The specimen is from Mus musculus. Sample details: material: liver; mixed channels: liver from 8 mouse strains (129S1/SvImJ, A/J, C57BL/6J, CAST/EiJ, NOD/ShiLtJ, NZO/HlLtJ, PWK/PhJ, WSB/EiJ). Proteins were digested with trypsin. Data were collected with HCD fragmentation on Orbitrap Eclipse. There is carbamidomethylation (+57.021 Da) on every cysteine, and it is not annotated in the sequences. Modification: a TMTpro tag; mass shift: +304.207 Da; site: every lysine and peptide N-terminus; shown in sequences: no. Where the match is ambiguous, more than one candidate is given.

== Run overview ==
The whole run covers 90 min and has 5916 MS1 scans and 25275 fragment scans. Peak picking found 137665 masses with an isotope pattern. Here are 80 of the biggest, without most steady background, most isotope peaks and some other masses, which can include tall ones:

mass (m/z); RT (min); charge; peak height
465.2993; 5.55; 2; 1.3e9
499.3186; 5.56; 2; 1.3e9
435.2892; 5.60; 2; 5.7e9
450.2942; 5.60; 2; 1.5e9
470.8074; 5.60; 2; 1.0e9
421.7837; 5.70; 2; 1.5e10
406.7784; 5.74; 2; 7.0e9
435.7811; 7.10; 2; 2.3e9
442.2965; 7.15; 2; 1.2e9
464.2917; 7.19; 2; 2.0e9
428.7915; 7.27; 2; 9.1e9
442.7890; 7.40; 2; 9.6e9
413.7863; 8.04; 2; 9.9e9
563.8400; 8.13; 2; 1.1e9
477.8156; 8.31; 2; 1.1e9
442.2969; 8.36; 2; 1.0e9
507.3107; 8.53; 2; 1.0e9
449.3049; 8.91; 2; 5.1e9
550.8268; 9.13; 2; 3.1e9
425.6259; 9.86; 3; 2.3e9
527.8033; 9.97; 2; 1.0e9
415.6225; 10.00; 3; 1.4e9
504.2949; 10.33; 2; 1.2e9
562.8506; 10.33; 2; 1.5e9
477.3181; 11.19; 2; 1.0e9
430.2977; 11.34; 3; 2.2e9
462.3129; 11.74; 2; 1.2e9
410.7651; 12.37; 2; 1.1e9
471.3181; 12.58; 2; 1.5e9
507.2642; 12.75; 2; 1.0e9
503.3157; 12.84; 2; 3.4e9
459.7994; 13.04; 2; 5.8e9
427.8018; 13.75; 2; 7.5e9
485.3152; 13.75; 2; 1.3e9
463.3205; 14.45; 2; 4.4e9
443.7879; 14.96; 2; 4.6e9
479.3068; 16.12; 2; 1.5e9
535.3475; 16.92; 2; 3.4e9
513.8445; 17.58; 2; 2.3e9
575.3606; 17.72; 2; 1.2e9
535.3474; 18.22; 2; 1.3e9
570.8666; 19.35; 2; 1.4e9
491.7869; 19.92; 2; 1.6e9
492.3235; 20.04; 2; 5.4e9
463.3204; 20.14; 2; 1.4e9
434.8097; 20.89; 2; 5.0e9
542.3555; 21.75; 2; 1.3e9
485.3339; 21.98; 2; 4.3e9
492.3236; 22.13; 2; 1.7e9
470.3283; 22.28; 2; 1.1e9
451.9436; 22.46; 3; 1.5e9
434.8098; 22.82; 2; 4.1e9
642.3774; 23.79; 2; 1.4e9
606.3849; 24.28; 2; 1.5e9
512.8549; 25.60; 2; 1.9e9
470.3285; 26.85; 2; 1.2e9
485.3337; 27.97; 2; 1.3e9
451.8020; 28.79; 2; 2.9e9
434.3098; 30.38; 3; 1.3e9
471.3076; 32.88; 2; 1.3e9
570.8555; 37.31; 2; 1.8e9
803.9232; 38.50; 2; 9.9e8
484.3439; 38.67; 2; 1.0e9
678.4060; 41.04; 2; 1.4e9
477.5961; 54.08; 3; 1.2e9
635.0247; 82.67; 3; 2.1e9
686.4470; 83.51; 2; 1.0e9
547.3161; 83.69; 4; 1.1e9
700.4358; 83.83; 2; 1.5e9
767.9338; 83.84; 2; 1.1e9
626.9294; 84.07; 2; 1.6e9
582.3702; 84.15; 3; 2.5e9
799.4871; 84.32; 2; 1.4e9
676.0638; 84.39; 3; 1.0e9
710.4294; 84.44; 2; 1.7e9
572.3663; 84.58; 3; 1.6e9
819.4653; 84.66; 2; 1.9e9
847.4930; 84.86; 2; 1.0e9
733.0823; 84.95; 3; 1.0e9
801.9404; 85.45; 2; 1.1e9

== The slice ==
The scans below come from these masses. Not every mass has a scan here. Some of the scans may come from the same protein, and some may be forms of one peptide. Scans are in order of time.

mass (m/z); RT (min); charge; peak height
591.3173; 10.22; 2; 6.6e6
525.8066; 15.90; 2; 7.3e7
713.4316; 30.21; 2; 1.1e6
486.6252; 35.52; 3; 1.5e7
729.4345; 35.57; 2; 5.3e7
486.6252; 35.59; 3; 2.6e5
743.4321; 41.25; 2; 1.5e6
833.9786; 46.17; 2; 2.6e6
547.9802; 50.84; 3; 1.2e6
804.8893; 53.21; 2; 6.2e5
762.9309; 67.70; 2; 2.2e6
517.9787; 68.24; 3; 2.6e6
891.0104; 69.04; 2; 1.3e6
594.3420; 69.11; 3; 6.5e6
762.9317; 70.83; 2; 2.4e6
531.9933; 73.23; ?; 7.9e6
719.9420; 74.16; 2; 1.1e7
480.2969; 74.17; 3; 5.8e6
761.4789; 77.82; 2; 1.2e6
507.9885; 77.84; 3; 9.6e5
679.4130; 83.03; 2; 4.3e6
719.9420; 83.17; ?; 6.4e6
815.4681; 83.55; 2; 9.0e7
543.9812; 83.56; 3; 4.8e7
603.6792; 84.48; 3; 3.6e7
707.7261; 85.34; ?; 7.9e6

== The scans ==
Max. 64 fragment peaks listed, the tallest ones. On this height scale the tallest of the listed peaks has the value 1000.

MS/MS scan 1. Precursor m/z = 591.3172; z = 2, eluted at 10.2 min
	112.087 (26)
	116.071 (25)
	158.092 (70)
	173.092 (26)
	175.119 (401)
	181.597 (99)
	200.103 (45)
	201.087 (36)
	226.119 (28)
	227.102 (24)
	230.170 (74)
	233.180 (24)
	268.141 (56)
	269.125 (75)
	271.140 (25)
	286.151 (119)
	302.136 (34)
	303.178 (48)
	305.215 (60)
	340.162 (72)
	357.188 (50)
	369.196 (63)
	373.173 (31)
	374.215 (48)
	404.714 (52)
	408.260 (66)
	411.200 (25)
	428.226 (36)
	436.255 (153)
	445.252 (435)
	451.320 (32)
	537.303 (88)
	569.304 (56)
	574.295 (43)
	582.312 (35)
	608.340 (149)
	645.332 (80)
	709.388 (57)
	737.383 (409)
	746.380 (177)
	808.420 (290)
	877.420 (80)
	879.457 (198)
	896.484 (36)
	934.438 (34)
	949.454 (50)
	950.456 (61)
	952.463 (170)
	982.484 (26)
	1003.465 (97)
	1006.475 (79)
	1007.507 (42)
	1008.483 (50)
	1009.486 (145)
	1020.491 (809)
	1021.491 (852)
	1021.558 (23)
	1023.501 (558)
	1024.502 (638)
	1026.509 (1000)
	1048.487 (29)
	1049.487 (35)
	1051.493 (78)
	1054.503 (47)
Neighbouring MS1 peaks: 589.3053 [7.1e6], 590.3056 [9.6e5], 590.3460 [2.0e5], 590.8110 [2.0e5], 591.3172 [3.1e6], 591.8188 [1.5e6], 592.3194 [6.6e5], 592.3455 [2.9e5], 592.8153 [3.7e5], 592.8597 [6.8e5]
Assignment: MTAEAAQR
Confidence: almost certain
Peaks accounted for: 112.087: Imm-R-NH3, 158.092: y(1)-NH3, 175.119: y(1), 271.140: AAQ internal, 286.151: y(2)-NH3, 302.136: TAE internal, 303.178: y(2), 305.215: intact tag, 357.188: y(3)-NH3, 373.173: TAEA internal, 374.215: y(3), 408.260: a(1), 428.226: y(4)-NH3, 436.255: b(1), 445.252: y(4), 537.303: b(2), 574.295: y(5), 582.312: precursor-H2O 2+, 608.340: b(3), 645.332: y(6), 709.388: a(4), 737.383: b(4), 746.380: y(7), 808.420: b(5), 879.457: b(6), 1007.507: b(7)

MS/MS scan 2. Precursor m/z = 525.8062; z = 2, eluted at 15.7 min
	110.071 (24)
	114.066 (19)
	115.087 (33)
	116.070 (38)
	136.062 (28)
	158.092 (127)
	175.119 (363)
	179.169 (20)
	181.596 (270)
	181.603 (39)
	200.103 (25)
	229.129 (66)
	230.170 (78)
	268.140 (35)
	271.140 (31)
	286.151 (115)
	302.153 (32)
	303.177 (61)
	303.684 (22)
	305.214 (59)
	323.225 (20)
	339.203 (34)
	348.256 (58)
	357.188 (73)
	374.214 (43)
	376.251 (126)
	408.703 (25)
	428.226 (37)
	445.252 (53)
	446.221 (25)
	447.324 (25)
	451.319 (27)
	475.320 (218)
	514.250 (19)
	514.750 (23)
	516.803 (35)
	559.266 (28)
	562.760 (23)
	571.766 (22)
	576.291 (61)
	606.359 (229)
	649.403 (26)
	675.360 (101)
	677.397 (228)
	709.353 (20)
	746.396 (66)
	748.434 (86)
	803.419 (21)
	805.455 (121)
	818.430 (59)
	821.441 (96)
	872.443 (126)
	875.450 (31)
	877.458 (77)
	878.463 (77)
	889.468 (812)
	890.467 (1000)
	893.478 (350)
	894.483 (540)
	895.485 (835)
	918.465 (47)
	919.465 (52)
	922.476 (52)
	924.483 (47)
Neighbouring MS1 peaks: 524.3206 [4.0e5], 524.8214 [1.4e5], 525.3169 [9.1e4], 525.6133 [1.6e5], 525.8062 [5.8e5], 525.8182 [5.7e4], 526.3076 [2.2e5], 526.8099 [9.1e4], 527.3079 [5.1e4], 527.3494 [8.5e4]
Assignment: AVMAAGAR
Confidence: almost certain
Peaks accounted for: 158.092: y(1)-NH3, 175.119: y(1), 200.103: AAG internal, 229.129: y(2)-NH3, 271.140: AAGA internal, 286.151: y(3)-NH3, 302.153: VMA internal, 303.177: y(3), 305.214: intact tag, 348.256: a(1), 357.188: y(4)-NH3, 374.214: y(4), 376.251: b(1), 428.226: y(5)-NH3, 445.252: y(5), 447.324: a(2), 475.320: b(2), 516.803: precursor-H2O 2+, 559.266: y(6)-NH3, 576.291: y(6), 606.359: b(3), 649.403: a(4), 675.360: y(7), 677.397: b(4), 748.434: b(5), 805.455: b(6)

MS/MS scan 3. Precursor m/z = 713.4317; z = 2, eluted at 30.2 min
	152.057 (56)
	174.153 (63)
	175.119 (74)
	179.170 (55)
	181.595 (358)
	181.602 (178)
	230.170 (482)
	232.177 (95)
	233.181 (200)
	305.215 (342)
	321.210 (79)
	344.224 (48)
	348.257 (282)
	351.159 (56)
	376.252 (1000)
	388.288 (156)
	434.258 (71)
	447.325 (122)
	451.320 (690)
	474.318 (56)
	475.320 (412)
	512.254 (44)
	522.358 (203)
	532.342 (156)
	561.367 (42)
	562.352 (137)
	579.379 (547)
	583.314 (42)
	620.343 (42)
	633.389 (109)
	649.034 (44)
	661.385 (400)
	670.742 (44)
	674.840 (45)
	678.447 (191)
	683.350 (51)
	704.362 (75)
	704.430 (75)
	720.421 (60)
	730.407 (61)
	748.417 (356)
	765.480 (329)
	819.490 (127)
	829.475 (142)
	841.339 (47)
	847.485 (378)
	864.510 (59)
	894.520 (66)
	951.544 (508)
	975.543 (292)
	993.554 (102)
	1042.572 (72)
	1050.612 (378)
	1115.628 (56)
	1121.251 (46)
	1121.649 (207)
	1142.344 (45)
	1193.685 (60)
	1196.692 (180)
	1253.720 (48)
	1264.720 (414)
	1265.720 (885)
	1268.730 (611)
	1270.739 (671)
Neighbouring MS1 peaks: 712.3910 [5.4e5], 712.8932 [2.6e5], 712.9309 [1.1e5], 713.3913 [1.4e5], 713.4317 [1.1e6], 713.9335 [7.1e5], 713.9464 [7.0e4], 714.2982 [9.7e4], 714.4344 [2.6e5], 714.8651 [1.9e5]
Assignment: AVGESVQK
Confidence: almost certain
Peaks accounted for: 305.215: intact tag, 348.257: a(1), 376.252: b(1), 447.325: a(2), 451.320: y(1), 475.320: b(2), 532.342: b(3), 561.367: y(2)-H2O, 562.352: y(2)-NH3, 579.379: y(2), 633.389: a(4), 661.385: b(4), 678.447: y(3), 704.430: precursor-H2O 2+, 720.421: a(5), 730.407: b(5)-H2O, 748.417: b(5), 765.480: y(4), 819.490: a(6), 829.475: b(6)-H2O, 847.485: b(6), 894.520: y(5), 951.544: y(6), 975.543: b(7), 1050.612: y(7)

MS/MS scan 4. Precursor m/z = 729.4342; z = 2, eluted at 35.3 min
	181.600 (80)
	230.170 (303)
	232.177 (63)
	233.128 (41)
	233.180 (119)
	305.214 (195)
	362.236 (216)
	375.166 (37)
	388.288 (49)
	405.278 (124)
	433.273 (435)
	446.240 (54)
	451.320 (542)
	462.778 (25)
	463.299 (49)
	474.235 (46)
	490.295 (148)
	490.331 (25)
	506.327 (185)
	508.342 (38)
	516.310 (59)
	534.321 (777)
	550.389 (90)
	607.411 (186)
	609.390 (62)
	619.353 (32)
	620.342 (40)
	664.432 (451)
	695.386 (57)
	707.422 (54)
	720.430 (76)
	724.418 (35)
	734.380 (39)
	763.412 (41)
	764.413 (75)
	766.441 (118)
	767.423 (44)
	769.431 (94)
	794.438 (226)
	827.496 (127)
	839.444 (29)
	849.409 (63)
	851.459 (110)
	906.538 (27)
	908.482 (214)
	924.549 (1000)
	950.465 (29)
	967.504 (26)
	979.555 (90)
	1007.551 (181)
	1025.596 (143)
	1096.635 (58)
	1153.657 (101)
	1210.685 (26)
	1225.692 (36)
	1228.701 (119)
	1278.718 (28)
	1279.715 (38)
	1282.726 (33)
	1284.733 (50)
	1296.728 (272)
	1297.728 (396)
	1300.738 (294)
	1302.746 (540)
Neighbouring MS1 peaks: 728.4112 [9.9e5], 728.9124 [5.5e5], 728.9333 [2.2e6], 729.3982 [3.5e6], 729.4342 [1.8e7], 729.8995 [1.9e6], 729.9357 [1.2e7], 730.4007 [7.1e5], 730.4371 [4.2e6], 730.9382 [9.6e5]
Assignment: GATPYGGVK
Confidence: almost certain
Peaks accounted for: 305.214: intact tag, 362.236: b(1), 375.166: PYGG internal, 405.278: a(2), 433.273: b(2), 451.320: y(1), 462.778: y(6) 2+, 474.235: PYGGV internal, 506.327: a(3), 516.310: b(3)-H2O, 534.321: b(3), 550.389: y(2), 607.411: y(3), 664.432: y(4), 720.430: precursor-H2O 2+, 766.441: a(5), 794.438: b(5), 827.496: y(5), 851.459: b(6), 908.482: b(7), 924.549: y(6), 979.555: a(8), 1007.551: b(8), 1025.596: y(7), 1096.635: y(8)

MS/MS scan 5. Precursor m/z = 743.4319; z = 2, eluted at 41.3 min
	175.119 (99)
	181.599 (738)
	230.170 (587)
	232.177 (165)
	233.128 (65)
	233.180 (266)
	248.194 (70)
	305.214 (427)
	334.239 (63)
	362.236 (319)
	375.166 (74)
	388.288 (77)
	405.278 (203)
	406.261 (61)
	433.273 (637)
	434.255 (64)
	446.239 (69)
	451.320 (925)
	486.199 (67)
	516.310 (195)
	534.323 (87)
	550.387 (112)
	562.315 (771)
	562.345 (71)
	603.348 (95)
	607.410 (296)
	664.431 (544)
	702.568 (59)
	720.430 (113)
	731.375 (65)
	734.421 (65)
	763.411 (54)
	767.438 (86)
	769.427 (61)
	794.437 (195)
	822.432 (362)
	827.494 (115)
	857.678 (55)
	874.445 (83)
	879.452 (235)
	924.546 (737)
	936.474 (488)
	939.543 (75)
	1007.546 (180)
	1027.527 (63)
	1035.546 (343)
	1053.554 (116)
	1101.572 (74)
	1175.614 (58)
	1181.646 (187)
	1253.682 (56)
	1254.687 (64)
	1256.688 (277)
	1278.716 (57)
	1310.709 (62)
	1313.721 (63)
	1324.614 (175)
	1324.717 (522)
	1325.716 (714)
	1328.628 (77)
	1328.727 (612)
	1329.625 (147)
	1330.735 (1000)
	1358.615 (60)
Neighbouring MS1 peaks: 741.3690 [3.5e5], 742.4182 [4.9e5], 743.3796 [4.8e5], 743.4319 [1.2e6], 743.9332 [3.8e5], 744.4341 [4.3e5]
Against scan 4, this peptide measures about 28.00 Da heavier. The peaks in common include scan 4's b(1), b(2), y(1), y(2), y(3), y(4), y(5) and y(6). Moved by the same mass: scan 4's b(3) to 562.315, b(5) to 822.432, b(6) to 879.452, b(7) to 936.474, b(8) to 1035.546.
Assignment: GAT(+27.99)PYGGVK
Confidence: highly likely
Peaks accounted for: 305.214: intact tag, 334.239: a(1), 362.236: b(1), 375.166: PYGG internal, 405.278: a(2), 433.273: b(2), 451.320: y(1), 534.323: a(3), 550.387: y(2), 562.315: b(3), 607.410: y(3), 664.431: y(4), 734.421: precursor-H2O 2+, 794.437: a(5), 822.432: b(5), 827.494: y(5), 879.452: b(6), 924.546: y(6), 936.474: b(7), 1007.546: a(8), 1035.546: b(8)

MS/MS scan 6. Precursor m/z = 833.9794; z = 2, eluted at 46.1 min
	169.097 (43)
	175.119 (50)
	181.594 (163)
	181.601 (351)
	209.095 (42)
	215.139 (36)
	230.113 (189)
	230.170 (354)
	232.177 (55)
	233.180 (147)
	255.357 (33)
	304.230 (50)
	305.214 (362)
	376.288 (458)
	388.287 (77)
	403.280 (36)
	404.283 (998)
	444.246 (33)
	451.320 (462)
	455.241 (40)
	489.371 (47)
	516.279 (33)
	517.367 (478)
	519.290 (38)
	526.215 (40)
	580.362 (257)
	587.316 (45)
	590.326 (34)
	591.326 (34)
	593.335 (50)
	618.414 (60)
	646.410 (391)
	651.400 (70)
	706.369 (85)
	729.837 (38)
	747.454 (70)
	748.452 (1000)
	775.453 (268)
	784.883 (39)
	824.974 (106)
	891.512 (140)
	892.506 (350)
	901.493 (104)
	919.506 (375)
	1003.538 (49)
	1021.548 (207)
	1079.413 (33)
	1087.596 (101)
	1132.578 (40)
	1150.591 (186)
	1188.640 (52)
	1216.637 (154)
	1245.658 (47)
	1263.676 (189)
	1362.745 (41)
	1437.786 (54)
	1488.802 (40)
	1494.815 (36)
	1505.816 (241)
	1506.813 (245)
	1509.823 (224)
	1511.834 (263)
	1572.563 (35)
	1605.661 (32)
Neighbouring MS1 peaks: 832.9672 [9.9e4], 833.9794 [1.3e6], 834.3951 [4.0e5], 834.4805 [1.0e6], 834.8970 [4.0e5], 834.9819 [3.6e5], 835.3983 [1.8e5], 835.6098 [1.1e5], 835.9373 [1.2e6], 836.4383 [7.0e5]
Assignment: VIEEGSPAEK
Confidence: almost certain
Peaks accounted for: 169.097: PA internal, 305.214: intact tag, 376.288: a(1), 404.283: b(1), 451.320: y(1), 489.371: a(2), 517.367: b(2), 580.362: y(2), 618.414: a(3), 646.410: b(3), 651.400: y(3), 747.454: a(4), 748.452: y(4), 775.453: b(4), 824.974: precursor-H2O 2+, 891.512: a(6), 892.506: y(6), 901.493: b(6)-H2O, 919.506: b(6), 1003.538: y(7)-H2O, 1021.548: y(7), 1087.596: b(8), 1132.578: y(8)-H2O, 1150.591: y(8), 1188.640: a(9), 1216.637: b(9), 1245.658: y(9)-H2O, 1263.676: y(9)

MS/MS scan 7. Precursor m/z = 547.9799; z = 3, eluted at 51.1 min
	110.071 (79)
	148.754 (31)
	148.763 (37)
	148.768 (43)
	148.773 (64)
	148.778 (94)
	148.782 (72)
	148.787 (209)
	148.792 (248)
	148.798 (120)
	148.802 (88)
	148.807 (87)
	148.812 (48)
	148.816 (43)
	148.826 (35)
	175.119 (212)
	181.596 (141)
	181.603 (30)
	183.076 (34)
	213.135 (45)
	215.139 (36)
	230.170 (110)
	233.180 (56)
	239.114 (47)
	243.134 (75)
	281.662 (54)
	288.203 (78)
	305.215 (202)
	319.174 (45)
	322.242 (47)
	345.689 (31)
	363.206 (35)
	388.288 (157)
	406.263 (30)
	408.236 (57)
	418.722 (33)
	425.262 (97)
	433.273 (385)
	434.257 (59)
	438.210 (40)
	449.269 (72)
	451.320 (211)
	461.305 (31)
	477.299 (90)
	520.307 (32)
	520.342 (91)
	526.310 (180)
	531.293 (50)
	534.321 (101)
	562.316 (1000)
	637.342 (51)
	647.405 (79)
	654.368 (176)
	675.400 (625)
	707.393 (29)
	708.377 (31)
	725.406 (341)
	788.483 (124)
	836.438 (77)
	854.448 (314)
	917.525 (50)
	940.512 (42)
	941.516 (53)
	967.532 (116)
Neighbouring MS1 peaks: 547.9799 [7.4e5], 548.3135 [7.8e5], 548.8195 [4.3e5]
Assignment: QELLEAQTHIR
Confidence: almost certain
Peaks accounted for: 110.071: Imm-H, 175.119: y(1), 213.135: y(3) 2+, 215.139: EL-CO internal, 239.114: TH internal, 243.134: EL internal, 288.203: y(2), 305.215: intact tag, 319.174: y(5)-NH3 2+, 363.206: y(6) 2+, 408.236: y(3)-NH3, 418.722: y(7)-H2O 2+, 425.262: y(3), 433.273: b(1), 438.210: AQTH internal, 526.310: y(4), 534.321: a(2), 562.316: b(2), 637.342: y(5)-NH3, 647.405: a(3), 654.368: y(5), 675.400: b(3), 707.393: y(6)-H2O, 708.377: y(6)-NH3, 725.406: y(6), 788.483: b(4), 836.438: y(7)-H2O, 854.448: y(7), 917.525: b(5), 967.532: y(8)

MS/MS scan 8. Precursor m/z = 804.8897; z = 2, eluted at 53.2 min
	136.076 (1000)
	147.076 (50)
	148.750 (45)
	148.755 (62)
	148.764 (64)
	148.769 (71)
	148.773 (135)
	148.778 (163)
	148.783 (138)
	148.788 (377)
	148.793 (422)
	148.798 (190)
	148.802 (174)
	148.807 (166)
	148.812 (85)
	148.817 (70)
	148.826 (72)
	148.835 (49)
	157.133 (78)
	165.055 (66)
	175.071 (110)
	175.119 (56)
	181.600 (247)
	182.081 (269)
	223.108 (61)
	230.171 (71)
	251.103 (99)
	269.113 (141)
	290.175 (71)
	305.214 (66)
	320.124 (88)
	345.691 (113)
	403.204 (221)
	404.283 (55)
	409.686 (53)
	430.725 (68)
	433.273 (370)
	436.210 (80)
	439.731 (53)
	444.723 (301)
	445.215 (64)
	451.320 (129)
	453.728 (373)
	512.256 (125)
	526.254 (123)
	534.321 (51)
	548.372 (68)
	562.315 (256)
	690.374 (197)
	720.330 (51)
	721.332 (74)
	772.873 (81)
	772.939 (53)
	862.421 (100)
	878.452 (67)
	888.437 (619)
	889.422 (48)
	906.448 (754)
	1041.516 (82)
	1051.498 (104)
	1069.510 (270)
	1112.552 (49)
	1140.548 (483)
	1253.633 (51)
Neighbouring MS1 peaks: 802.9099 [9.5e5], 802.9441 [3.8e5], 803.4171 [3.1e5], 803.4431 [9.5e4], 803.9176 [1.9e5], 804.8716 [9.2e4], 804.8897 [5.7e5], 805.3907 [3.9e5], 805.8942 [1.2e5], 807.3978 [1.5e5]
Assignment: QEQDTYALSSY
Confidence: almost certain
Peaks accounted for: 136.076: Imm-Y, 147.076: SS-CO internal, 175.071: SS internal, 182.081: y(1), 251.103: y(2)-H2O, 269.113: y(2), 305.214: intact tag, 433.273: b(1), 534.321: a(2), 562.315: b(2), 690.374: b(3), 878.452: a(5), 888.437: b(5)-H2O, 889.422: b(5)-NH3, 906.448: b(5), 1041.516: a(6), 1051.498: b(6)-H2O, 1069.510: b(6), 1112.552: a(7), 1140.548: b(7), 1253.633: b(8)

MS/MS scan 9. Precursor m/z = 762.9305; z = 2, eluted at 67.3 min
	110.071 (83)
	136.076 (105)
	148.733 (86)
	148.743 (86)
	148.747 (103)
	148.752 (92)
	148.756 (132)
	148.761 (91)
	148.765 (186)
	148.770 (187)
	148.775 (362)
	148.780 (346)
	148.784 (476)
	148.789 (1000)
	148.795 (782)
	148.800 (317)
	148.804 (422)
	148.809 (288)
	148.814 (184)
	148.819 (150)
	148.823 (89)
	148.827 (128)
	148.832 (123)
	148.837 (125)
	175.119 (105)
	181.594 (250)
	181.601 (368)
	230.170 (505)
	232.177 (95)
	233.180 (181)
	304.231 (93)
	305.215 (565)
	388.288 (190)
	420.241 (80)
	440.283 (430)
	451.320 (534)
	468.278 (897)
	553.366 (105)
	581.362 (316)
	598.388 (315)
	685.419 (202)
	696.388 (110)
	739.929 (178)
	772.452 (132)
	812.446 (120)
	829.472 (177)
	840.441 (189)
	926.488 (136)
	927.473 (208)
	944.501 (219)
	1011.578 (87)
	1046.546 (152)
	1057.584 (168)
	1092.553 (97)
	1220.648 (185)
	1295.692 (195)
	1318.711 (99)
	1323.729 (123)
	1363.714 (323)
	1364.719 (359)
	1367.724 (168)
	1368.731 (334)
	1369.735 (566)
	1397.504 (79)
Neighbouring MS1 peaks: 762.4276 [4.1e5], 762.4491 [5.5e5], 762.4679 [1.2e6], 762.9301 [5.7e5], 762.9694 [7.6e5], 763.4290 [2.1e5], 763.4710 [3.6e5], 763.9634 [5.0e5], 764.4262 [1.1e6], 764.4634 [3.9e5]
Assignment: YIS(+27.99)GSSFK
Confidence: highly likely
Peaks accounted for: 136.076: Imm-Y, 305.215: intact tag, 440.283: a(1), 451.320: y(1), 468.278: b(1), 553.366: a(2), 581.362: b(2), 598.388: y(2), 685.419: y(3), 696.388: b(3), 772.452: y(4), 812.446: y(5)-NH3, 829.472: y(5), 840.441: b(5), 926.488: y(6)-H2O, 927.473: b(6), 944.501: y(6), 1057.584: y(7)

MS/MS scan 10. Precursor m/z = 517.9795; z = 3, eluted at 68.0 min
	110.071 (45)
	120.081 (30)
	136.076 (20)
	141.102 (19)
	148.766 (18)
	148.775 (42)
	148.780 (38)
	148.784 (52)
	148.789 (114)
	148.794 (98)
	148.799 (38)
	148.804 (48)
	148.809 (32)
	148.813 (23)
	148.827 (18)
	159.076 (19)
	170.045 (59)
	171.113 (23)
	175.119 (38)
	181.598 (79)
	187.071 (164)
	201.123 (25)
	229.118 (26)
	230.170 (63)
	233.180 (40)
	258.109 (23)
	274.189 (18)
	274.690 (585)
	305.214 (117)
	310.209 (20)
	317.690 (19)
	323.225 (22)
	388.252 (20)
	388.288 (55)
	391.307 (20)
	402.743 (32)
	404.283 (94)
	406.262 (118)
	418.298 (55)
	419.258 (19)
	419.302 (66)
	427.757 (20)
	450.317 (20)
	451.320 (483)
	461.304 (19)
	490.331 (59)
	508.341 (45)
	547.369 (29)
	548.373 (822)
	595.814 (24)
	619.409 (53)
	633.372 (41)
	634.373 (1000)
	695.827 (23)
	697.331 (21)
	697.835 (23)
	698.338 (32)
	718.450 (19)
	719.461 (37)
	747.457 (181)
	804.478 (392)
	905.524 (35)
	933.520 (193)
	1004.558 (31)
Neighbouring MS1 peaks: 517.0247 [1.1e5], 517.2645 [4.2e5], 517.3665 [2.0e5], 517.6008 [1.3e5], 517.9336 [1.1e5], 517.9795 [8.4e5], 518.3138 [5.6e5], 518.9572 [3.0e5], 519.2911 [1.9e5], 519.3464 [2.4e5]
Assignment: TIDIGEAPK
Confidence: almost certain
Peaks accounted for: 159.076: GE-CO internal, 171.113: IG internal, 187.071: GE internal, 201.123: ID-CO internal, 229.118: ID internal, 258.109: GEA internal, 274.690: y(2) 2+, 305.214: intact tag, 310.209: y(3) 2+, 406.262: b(1), 451.320: y(1), 548.373: y(2), 619.409: y(3), 634.373: b(3), 719.461: a(4), 747.457: b(4), 804.478: b(5), 905.524: a(6), 933.520: b(6), 1004.558: b(7)

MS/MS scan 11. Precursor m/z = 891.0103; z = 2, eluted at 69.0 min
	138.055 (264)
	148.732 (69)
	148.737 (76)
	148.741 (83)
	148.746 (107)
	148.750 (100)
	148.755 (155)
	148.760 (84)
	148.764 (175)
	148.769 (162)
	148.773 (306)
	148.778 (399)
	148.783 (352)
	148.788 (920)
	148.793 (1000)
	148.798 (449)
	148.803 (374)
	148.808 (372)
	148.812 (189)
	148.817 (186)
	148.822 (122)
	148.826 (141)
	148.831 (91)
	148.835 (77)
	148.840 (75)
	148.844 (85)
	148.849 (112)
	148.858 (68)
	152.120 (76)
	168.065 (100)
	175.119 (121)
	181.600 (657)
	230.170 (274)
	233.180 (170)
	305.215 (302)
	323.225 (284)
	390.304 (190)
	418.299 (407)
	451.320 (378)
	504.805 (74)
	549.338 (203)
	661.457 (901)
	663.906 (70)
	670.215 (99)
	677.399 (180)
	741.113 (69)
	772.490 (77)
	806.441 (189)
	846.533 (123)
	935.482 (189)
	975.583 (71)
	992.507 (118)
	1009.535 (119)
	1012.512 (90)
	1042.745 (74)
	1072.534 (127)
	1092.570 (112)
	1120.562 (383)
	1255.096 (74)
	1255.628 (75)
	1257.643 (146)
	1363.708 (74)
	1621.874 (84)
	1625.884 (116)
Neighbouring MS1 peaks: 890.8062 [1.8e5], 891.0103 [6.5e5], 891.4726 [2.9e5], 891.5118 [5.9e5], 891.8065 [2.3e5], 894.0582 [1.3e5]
Assignment: IMQEEGQPLK
Confidence: almost certain
Peaks accounted for: 305.215: intact tag, 390.304: a(1), 418.299: b(1), 451.320: y(1), 549.338: b(2), 661.457: y(3), 677.399: b(3), 772.490: y(4)-NH3, 806.441: b(4), 846.533: y(5), 935.482: b(5), 975.583: y(6), 992.507: b(6), 1092.570: a(7), 1120.562: b(7)

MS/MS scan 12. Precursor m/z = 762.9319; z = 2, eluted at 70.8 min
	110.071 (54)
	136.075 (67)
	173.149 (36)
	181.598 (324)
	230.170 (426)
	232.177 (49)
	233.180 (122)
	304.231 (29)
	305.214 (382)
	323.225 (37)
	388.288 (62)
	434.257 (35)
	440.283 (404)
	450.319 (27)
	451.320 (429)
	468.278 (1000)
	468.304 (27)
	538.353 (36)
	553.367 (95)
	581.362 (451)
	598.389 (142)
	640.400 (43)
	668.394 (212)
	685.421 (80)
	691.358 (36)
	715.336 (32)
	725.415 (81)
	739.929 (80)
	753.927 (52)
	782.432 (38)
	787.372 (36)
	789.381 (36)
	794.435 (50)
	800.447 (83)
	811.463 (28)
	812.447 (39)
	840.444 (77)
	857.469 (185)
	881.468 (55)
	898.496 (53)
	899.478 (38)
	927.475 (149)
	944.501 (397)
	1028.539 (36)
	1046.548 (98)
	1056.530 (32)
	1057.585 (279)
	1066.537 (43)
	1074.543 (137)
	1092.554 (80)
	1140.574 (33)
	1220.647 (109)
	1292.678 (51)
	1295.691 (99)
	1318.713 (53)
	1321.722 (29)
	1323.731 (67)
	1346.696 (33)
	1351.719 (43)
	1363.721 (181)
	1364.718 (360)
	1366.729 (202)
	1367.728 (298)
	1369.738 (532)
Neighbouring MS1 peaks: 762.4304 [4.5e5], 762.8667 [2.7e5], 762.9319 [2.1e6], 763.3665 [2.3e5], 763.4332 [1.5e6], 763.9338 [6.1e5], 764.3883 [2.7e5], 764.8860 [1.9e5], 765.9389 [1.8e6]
The same precursor as scan 9, but 4 min later. A modification may sit on another residue here, which would move the fragments between the two sites. Recurring here: that scan's b(2), b(5), b(6), y(1), y(2), y(3), y(6) and y(7).
Assignment: YISGS(+27.99)SFK
Confidence: about even
Other contenders: YISGSS(+27.99)FK, less likely
Peaks accounted for, taking the likeliest candidate: 136.075: Imm-Y, 305.214: intact tag, 440.283: a(1), 451.320: y(1), 468.278: b(1), 553.367: a(2), 581.362: b(2), 598.389: y(2), 640.400: a(3), 668.394: b(3), 685.421: y(3), 725.415: b(4), 753.927: precursor-H2O 2+, 782.432: y(4)-H2O, 800.447: y(4), 812.447: a(5), 840.444: b(5), 857.469: y(5), 899.478: a(6), 927.475: b(6), 944.501: y(6), 1046.548: a(7), 1056.530: b(7)-H2O, 1057.585: y(7), 1074.543: b(7)

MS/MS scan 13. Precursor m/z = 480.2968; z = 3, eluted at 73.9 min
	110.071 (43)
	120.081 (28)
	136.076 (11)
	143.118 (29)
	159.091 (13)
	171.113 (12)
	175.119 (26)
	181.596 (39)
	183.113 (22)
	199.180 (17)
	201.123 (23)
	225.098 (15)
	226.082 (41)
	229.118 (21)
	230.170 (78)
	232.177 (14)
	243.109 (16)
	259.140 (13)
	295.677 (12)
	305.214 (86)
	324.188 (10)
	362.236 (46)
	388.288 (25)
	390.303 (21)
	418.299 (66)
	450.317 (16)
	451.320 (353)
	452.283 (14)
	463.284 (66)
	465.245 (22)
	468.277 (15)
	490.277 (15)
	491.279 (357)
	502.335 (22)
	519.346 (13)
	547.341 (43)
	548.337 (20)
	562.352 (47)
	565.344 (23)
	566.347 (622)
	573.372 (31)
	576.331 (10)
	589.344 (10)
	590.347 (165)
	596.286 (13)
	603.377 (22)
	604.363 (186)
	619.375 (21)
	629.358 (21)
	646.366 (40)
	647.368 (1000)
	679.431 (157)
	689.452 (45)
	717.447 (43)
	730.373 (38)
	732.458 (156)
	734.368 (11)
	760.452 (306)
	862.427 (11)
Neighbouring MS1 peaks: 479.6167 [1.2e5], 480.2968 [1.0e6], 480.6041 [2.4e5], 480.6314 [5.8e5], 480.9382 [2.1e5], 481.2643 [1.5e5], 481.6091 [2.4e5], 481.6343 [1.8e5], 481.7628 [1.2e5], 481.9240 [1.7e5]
Assignment: GEVGLLDK
Confidence: almost certain
Peaks accounted for: 143.118: GL-CO internal, 171.113: GL internal, 201.123: EV-CO internal, 229.118: EV internal, 305.214: intact tag, 362.236: b(1), 451.320: y(1), 463.284: a(2), 491.279: b(2), 548.337: y(2)-H2O, 562.352: a(3), 566.347: y(2), 590.347: b(3), 619.375: a(4), 629.358: b(4)-H2O, 647.368: b(4), 679.431: y(3), 732.458: a(5), 760.452: b(5)

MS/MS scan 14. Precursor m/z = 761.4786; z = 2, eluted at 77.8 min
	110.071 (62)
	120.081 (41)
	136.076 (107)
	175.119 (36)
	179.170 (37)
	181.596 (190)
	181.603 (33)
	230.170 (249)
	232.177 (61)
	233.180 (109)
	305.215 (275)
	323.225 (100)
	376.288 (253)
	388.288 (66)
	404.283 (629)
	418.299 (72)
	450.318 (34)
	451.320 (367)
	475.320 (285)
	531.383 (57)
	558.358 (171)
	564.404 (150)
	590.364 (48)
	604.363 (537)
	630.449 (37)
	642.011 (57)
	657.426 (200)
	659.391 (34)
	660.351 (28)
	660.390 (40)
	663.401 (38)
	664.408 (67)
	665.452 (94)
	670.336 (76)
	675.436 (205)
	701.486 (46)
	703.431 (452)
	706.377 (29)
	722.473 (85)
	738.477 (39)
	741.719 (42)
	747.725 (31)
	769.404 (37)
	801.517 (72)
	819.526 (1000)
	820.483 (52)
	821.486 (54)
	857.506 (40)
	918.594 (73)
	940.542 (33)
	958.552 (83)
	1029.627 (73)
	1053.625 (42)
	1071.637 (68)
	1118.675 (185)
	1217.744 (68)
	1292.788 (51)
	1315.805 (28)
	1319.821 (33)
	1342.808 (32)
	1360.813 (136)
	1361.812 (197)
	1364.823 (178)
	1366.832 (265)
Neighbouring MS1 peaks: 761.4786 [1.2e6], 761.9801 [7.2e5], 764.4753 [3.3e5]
Assignment: VAT(+27.99)VPGTLK
Confidence: highly likely
Peaks accounted for: 305.215: intact tag, 376.288: a(1), 404.283: b(1), 451.320: y(1), 475.320: b(2), 564.404: y(2), 604.363: b(3), 665.452: y(3), 675.436: a(4), 703.431: b(4), 722.473: y(4), 801.517: y(5)-H2O, 819.526: y(5), 857.506: b(6), 918.594: y(6), 940.542: b(7)-H2O, 958.552: b(7), 1029.627: y(7)-H2O, 1053.625: b(8)-H2O, 1071.637: b(8), 1118.675: y(8)

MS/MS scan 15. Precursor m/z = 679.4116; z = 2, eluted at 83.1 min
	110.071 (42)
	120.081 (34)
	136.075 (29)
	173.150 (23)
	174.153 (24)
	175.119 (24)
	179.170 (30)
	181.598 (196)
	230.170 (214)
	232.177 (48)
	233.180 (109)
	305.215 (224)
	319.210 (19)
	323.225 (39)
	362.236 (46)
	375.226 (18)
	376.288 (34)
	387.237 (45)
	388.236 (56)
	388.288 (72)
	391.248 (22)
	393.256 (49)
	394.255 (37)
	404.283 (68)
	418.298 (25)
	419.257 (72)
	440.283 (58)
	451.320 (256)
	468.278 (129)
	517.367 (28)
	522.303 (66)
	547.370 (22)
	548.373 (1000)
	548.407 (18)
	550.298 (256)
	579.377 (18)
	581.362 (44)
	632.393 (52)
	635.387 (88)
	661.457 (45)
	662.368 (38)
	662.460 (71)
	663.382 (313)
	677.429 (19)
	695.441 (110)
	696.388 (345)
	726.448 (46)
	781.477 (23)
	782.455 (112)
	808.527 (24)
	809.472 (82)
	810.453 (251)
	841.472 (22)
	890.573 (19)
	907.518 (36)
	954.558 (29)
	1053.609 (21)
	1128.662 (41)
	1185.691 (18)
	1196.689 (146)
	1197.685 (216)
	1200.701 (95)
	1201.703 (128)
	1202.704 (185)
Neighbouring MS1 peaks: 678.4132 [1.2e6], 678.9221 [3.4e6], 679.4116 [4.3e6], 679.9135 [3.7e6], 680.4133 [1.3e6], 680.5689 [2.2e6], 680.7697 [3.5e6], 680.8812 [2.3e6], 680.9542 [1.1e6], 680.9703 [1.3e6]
Assignment: GGMLFPK
Confidence: almost certain
Peaks accounted for: 120.081: Imm-F, 305.215: intact tag, 362.236: b(1), 419.257: b(2), 451.320: y(1), 522.303: a(3), 548.373: y(2), 550.298: b(3), 635.387: a(4), 663.382: b(4), 677.429: y(3)-H2O, 695.441: y(3), 782.455: a(5), 808.527: y(4), 810.453: b(5)

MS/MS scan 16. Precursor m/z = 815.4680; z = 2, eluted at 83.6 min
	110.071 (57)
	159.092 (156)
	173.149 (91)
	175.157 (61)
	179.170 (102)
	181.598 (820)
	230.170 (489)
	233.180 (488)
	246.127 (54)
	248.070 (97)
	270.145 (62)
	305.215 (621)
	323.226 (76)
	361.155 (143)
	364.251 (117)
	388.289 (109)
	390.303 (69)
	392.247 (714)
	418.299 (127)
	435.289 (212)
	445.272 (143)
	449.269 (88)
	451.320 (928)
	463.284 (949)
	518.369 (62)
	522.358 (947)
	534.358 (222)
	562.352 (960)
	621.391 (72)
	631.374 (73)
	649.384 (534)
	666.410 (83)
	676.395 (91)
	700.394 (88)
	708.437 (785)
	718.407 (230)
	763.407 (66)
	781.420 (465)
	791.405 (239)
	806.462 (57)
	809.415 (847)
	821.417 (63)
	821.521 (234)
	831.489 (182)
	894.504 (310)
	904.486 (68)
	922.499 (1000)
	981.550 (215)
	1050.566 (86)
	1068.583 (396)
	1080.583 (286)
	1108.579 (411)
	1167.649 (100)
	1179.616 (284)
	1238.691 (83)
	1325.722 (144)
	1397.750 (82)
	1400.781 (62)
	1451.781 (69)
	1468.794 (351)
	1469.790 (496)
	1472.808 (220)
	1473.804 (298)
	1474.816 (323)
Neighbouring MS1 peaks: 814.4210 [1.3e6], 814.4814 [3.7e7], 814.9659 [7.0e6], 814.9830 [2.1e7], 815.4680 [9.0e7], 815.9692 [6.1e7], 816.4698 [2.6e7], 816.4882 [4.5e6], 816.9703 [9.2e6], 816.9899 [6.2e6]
Assignment: SAVSCLWAK
Confidence: almost certain
Peaks accounted for: 159.092: Imm-W, 248.070: SC internal, 305.215: intact tag, 361.155: SCL internal, 364.251: a(1), 392.247: b(1), 435.289: a(2), 445.272: b(2)-H2O, 451.320: y(1), 463.284: b(2), 522.358: y(2), 534.358: a(3), 562.352: b(3), 621.391: a(4), 631.374: b(4)-H2O, 649.384: b(4), 708.437: y(3), 781.420: a(5), 791.405: b(5)-H2O, 806.462: precursor-H2O 2+, 809.415: b(5), 821.521: y(4), 894.504: a(6), 904.486: b(6)-H2O, 922.499: b(6), 981.550: y(5), 1050.566: y(6)-H2O, 1068.583: y(6), 1080.583: a(7), 1108.579: b(7), 1167.649: y(7), 1179.616: b(8), 1238.691: y(8)

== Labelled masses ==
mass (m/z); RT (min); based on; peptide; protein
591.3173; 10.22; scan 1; MTAEAAQR; Acat1
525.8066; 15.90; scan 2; AVMAAGAR; Sardh
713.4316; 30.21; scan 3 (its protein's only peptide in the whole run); AVGESVQK; Gale (rests on one peptide)
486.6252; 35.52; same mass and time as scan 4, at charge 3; GATPYGGVK; Acat1
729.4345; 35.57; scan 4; GATPYGGVK; Acat1
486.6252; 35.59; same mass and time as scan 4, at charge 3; GATPYGGVK; Acat1
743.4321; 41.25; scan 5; GAT(+27.99)PYGGVK; Acat1
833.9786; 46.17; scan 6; VIEEGSPAEK; Pdzk1
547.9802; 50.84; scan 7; QELLEAQTHIR; Dhrs11
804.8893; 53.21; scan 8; QEQDTYALSSY; Acat1
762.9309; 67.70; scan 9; YIS(+27.99)GSSFK; Akr1c6
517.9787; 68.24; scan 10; TIDIGEAPK; Tmed2
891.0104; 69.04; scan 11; IMQEEGQPLK; Ccdc47
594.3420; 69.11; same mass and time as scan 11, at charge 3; IMQEEGQPLK; Ccdc47
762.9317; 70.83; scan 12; YISGS(+27.99)SFK (site uncertain); Akr1c6
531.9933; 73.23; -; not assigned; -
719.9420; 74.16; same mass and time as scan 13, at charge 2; GEVGLLDK; Pipox
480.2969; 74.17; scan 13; GEVGLLDK; Pipox
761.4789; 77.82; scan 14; VAT(+27.99)VPGTLK; Rpl7
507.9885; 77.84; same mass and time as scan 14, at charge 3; VAT(+27.99)VPGTLK; Rpl7
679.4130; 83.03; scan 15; GGMLFPK; Gusb
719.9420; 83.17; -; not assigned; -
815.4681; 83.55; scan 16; SAVSCLWAK; Hbb-b2 (or a close relative)
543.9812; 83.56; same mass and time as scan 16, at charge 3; SAVSCLWAK; Hbb-b2 (or a close relative)
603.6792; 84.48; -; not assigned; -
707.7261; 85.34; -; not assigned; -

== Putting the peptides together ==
- Scans 1, 4, 5 and 8: 3 peptides of Acetyl-CoA acetyltransferase, mitochondrial (Acat1, Q8QZT1). These scans cover residues 163-171, 206-216 and 293-300 of its 424 residues.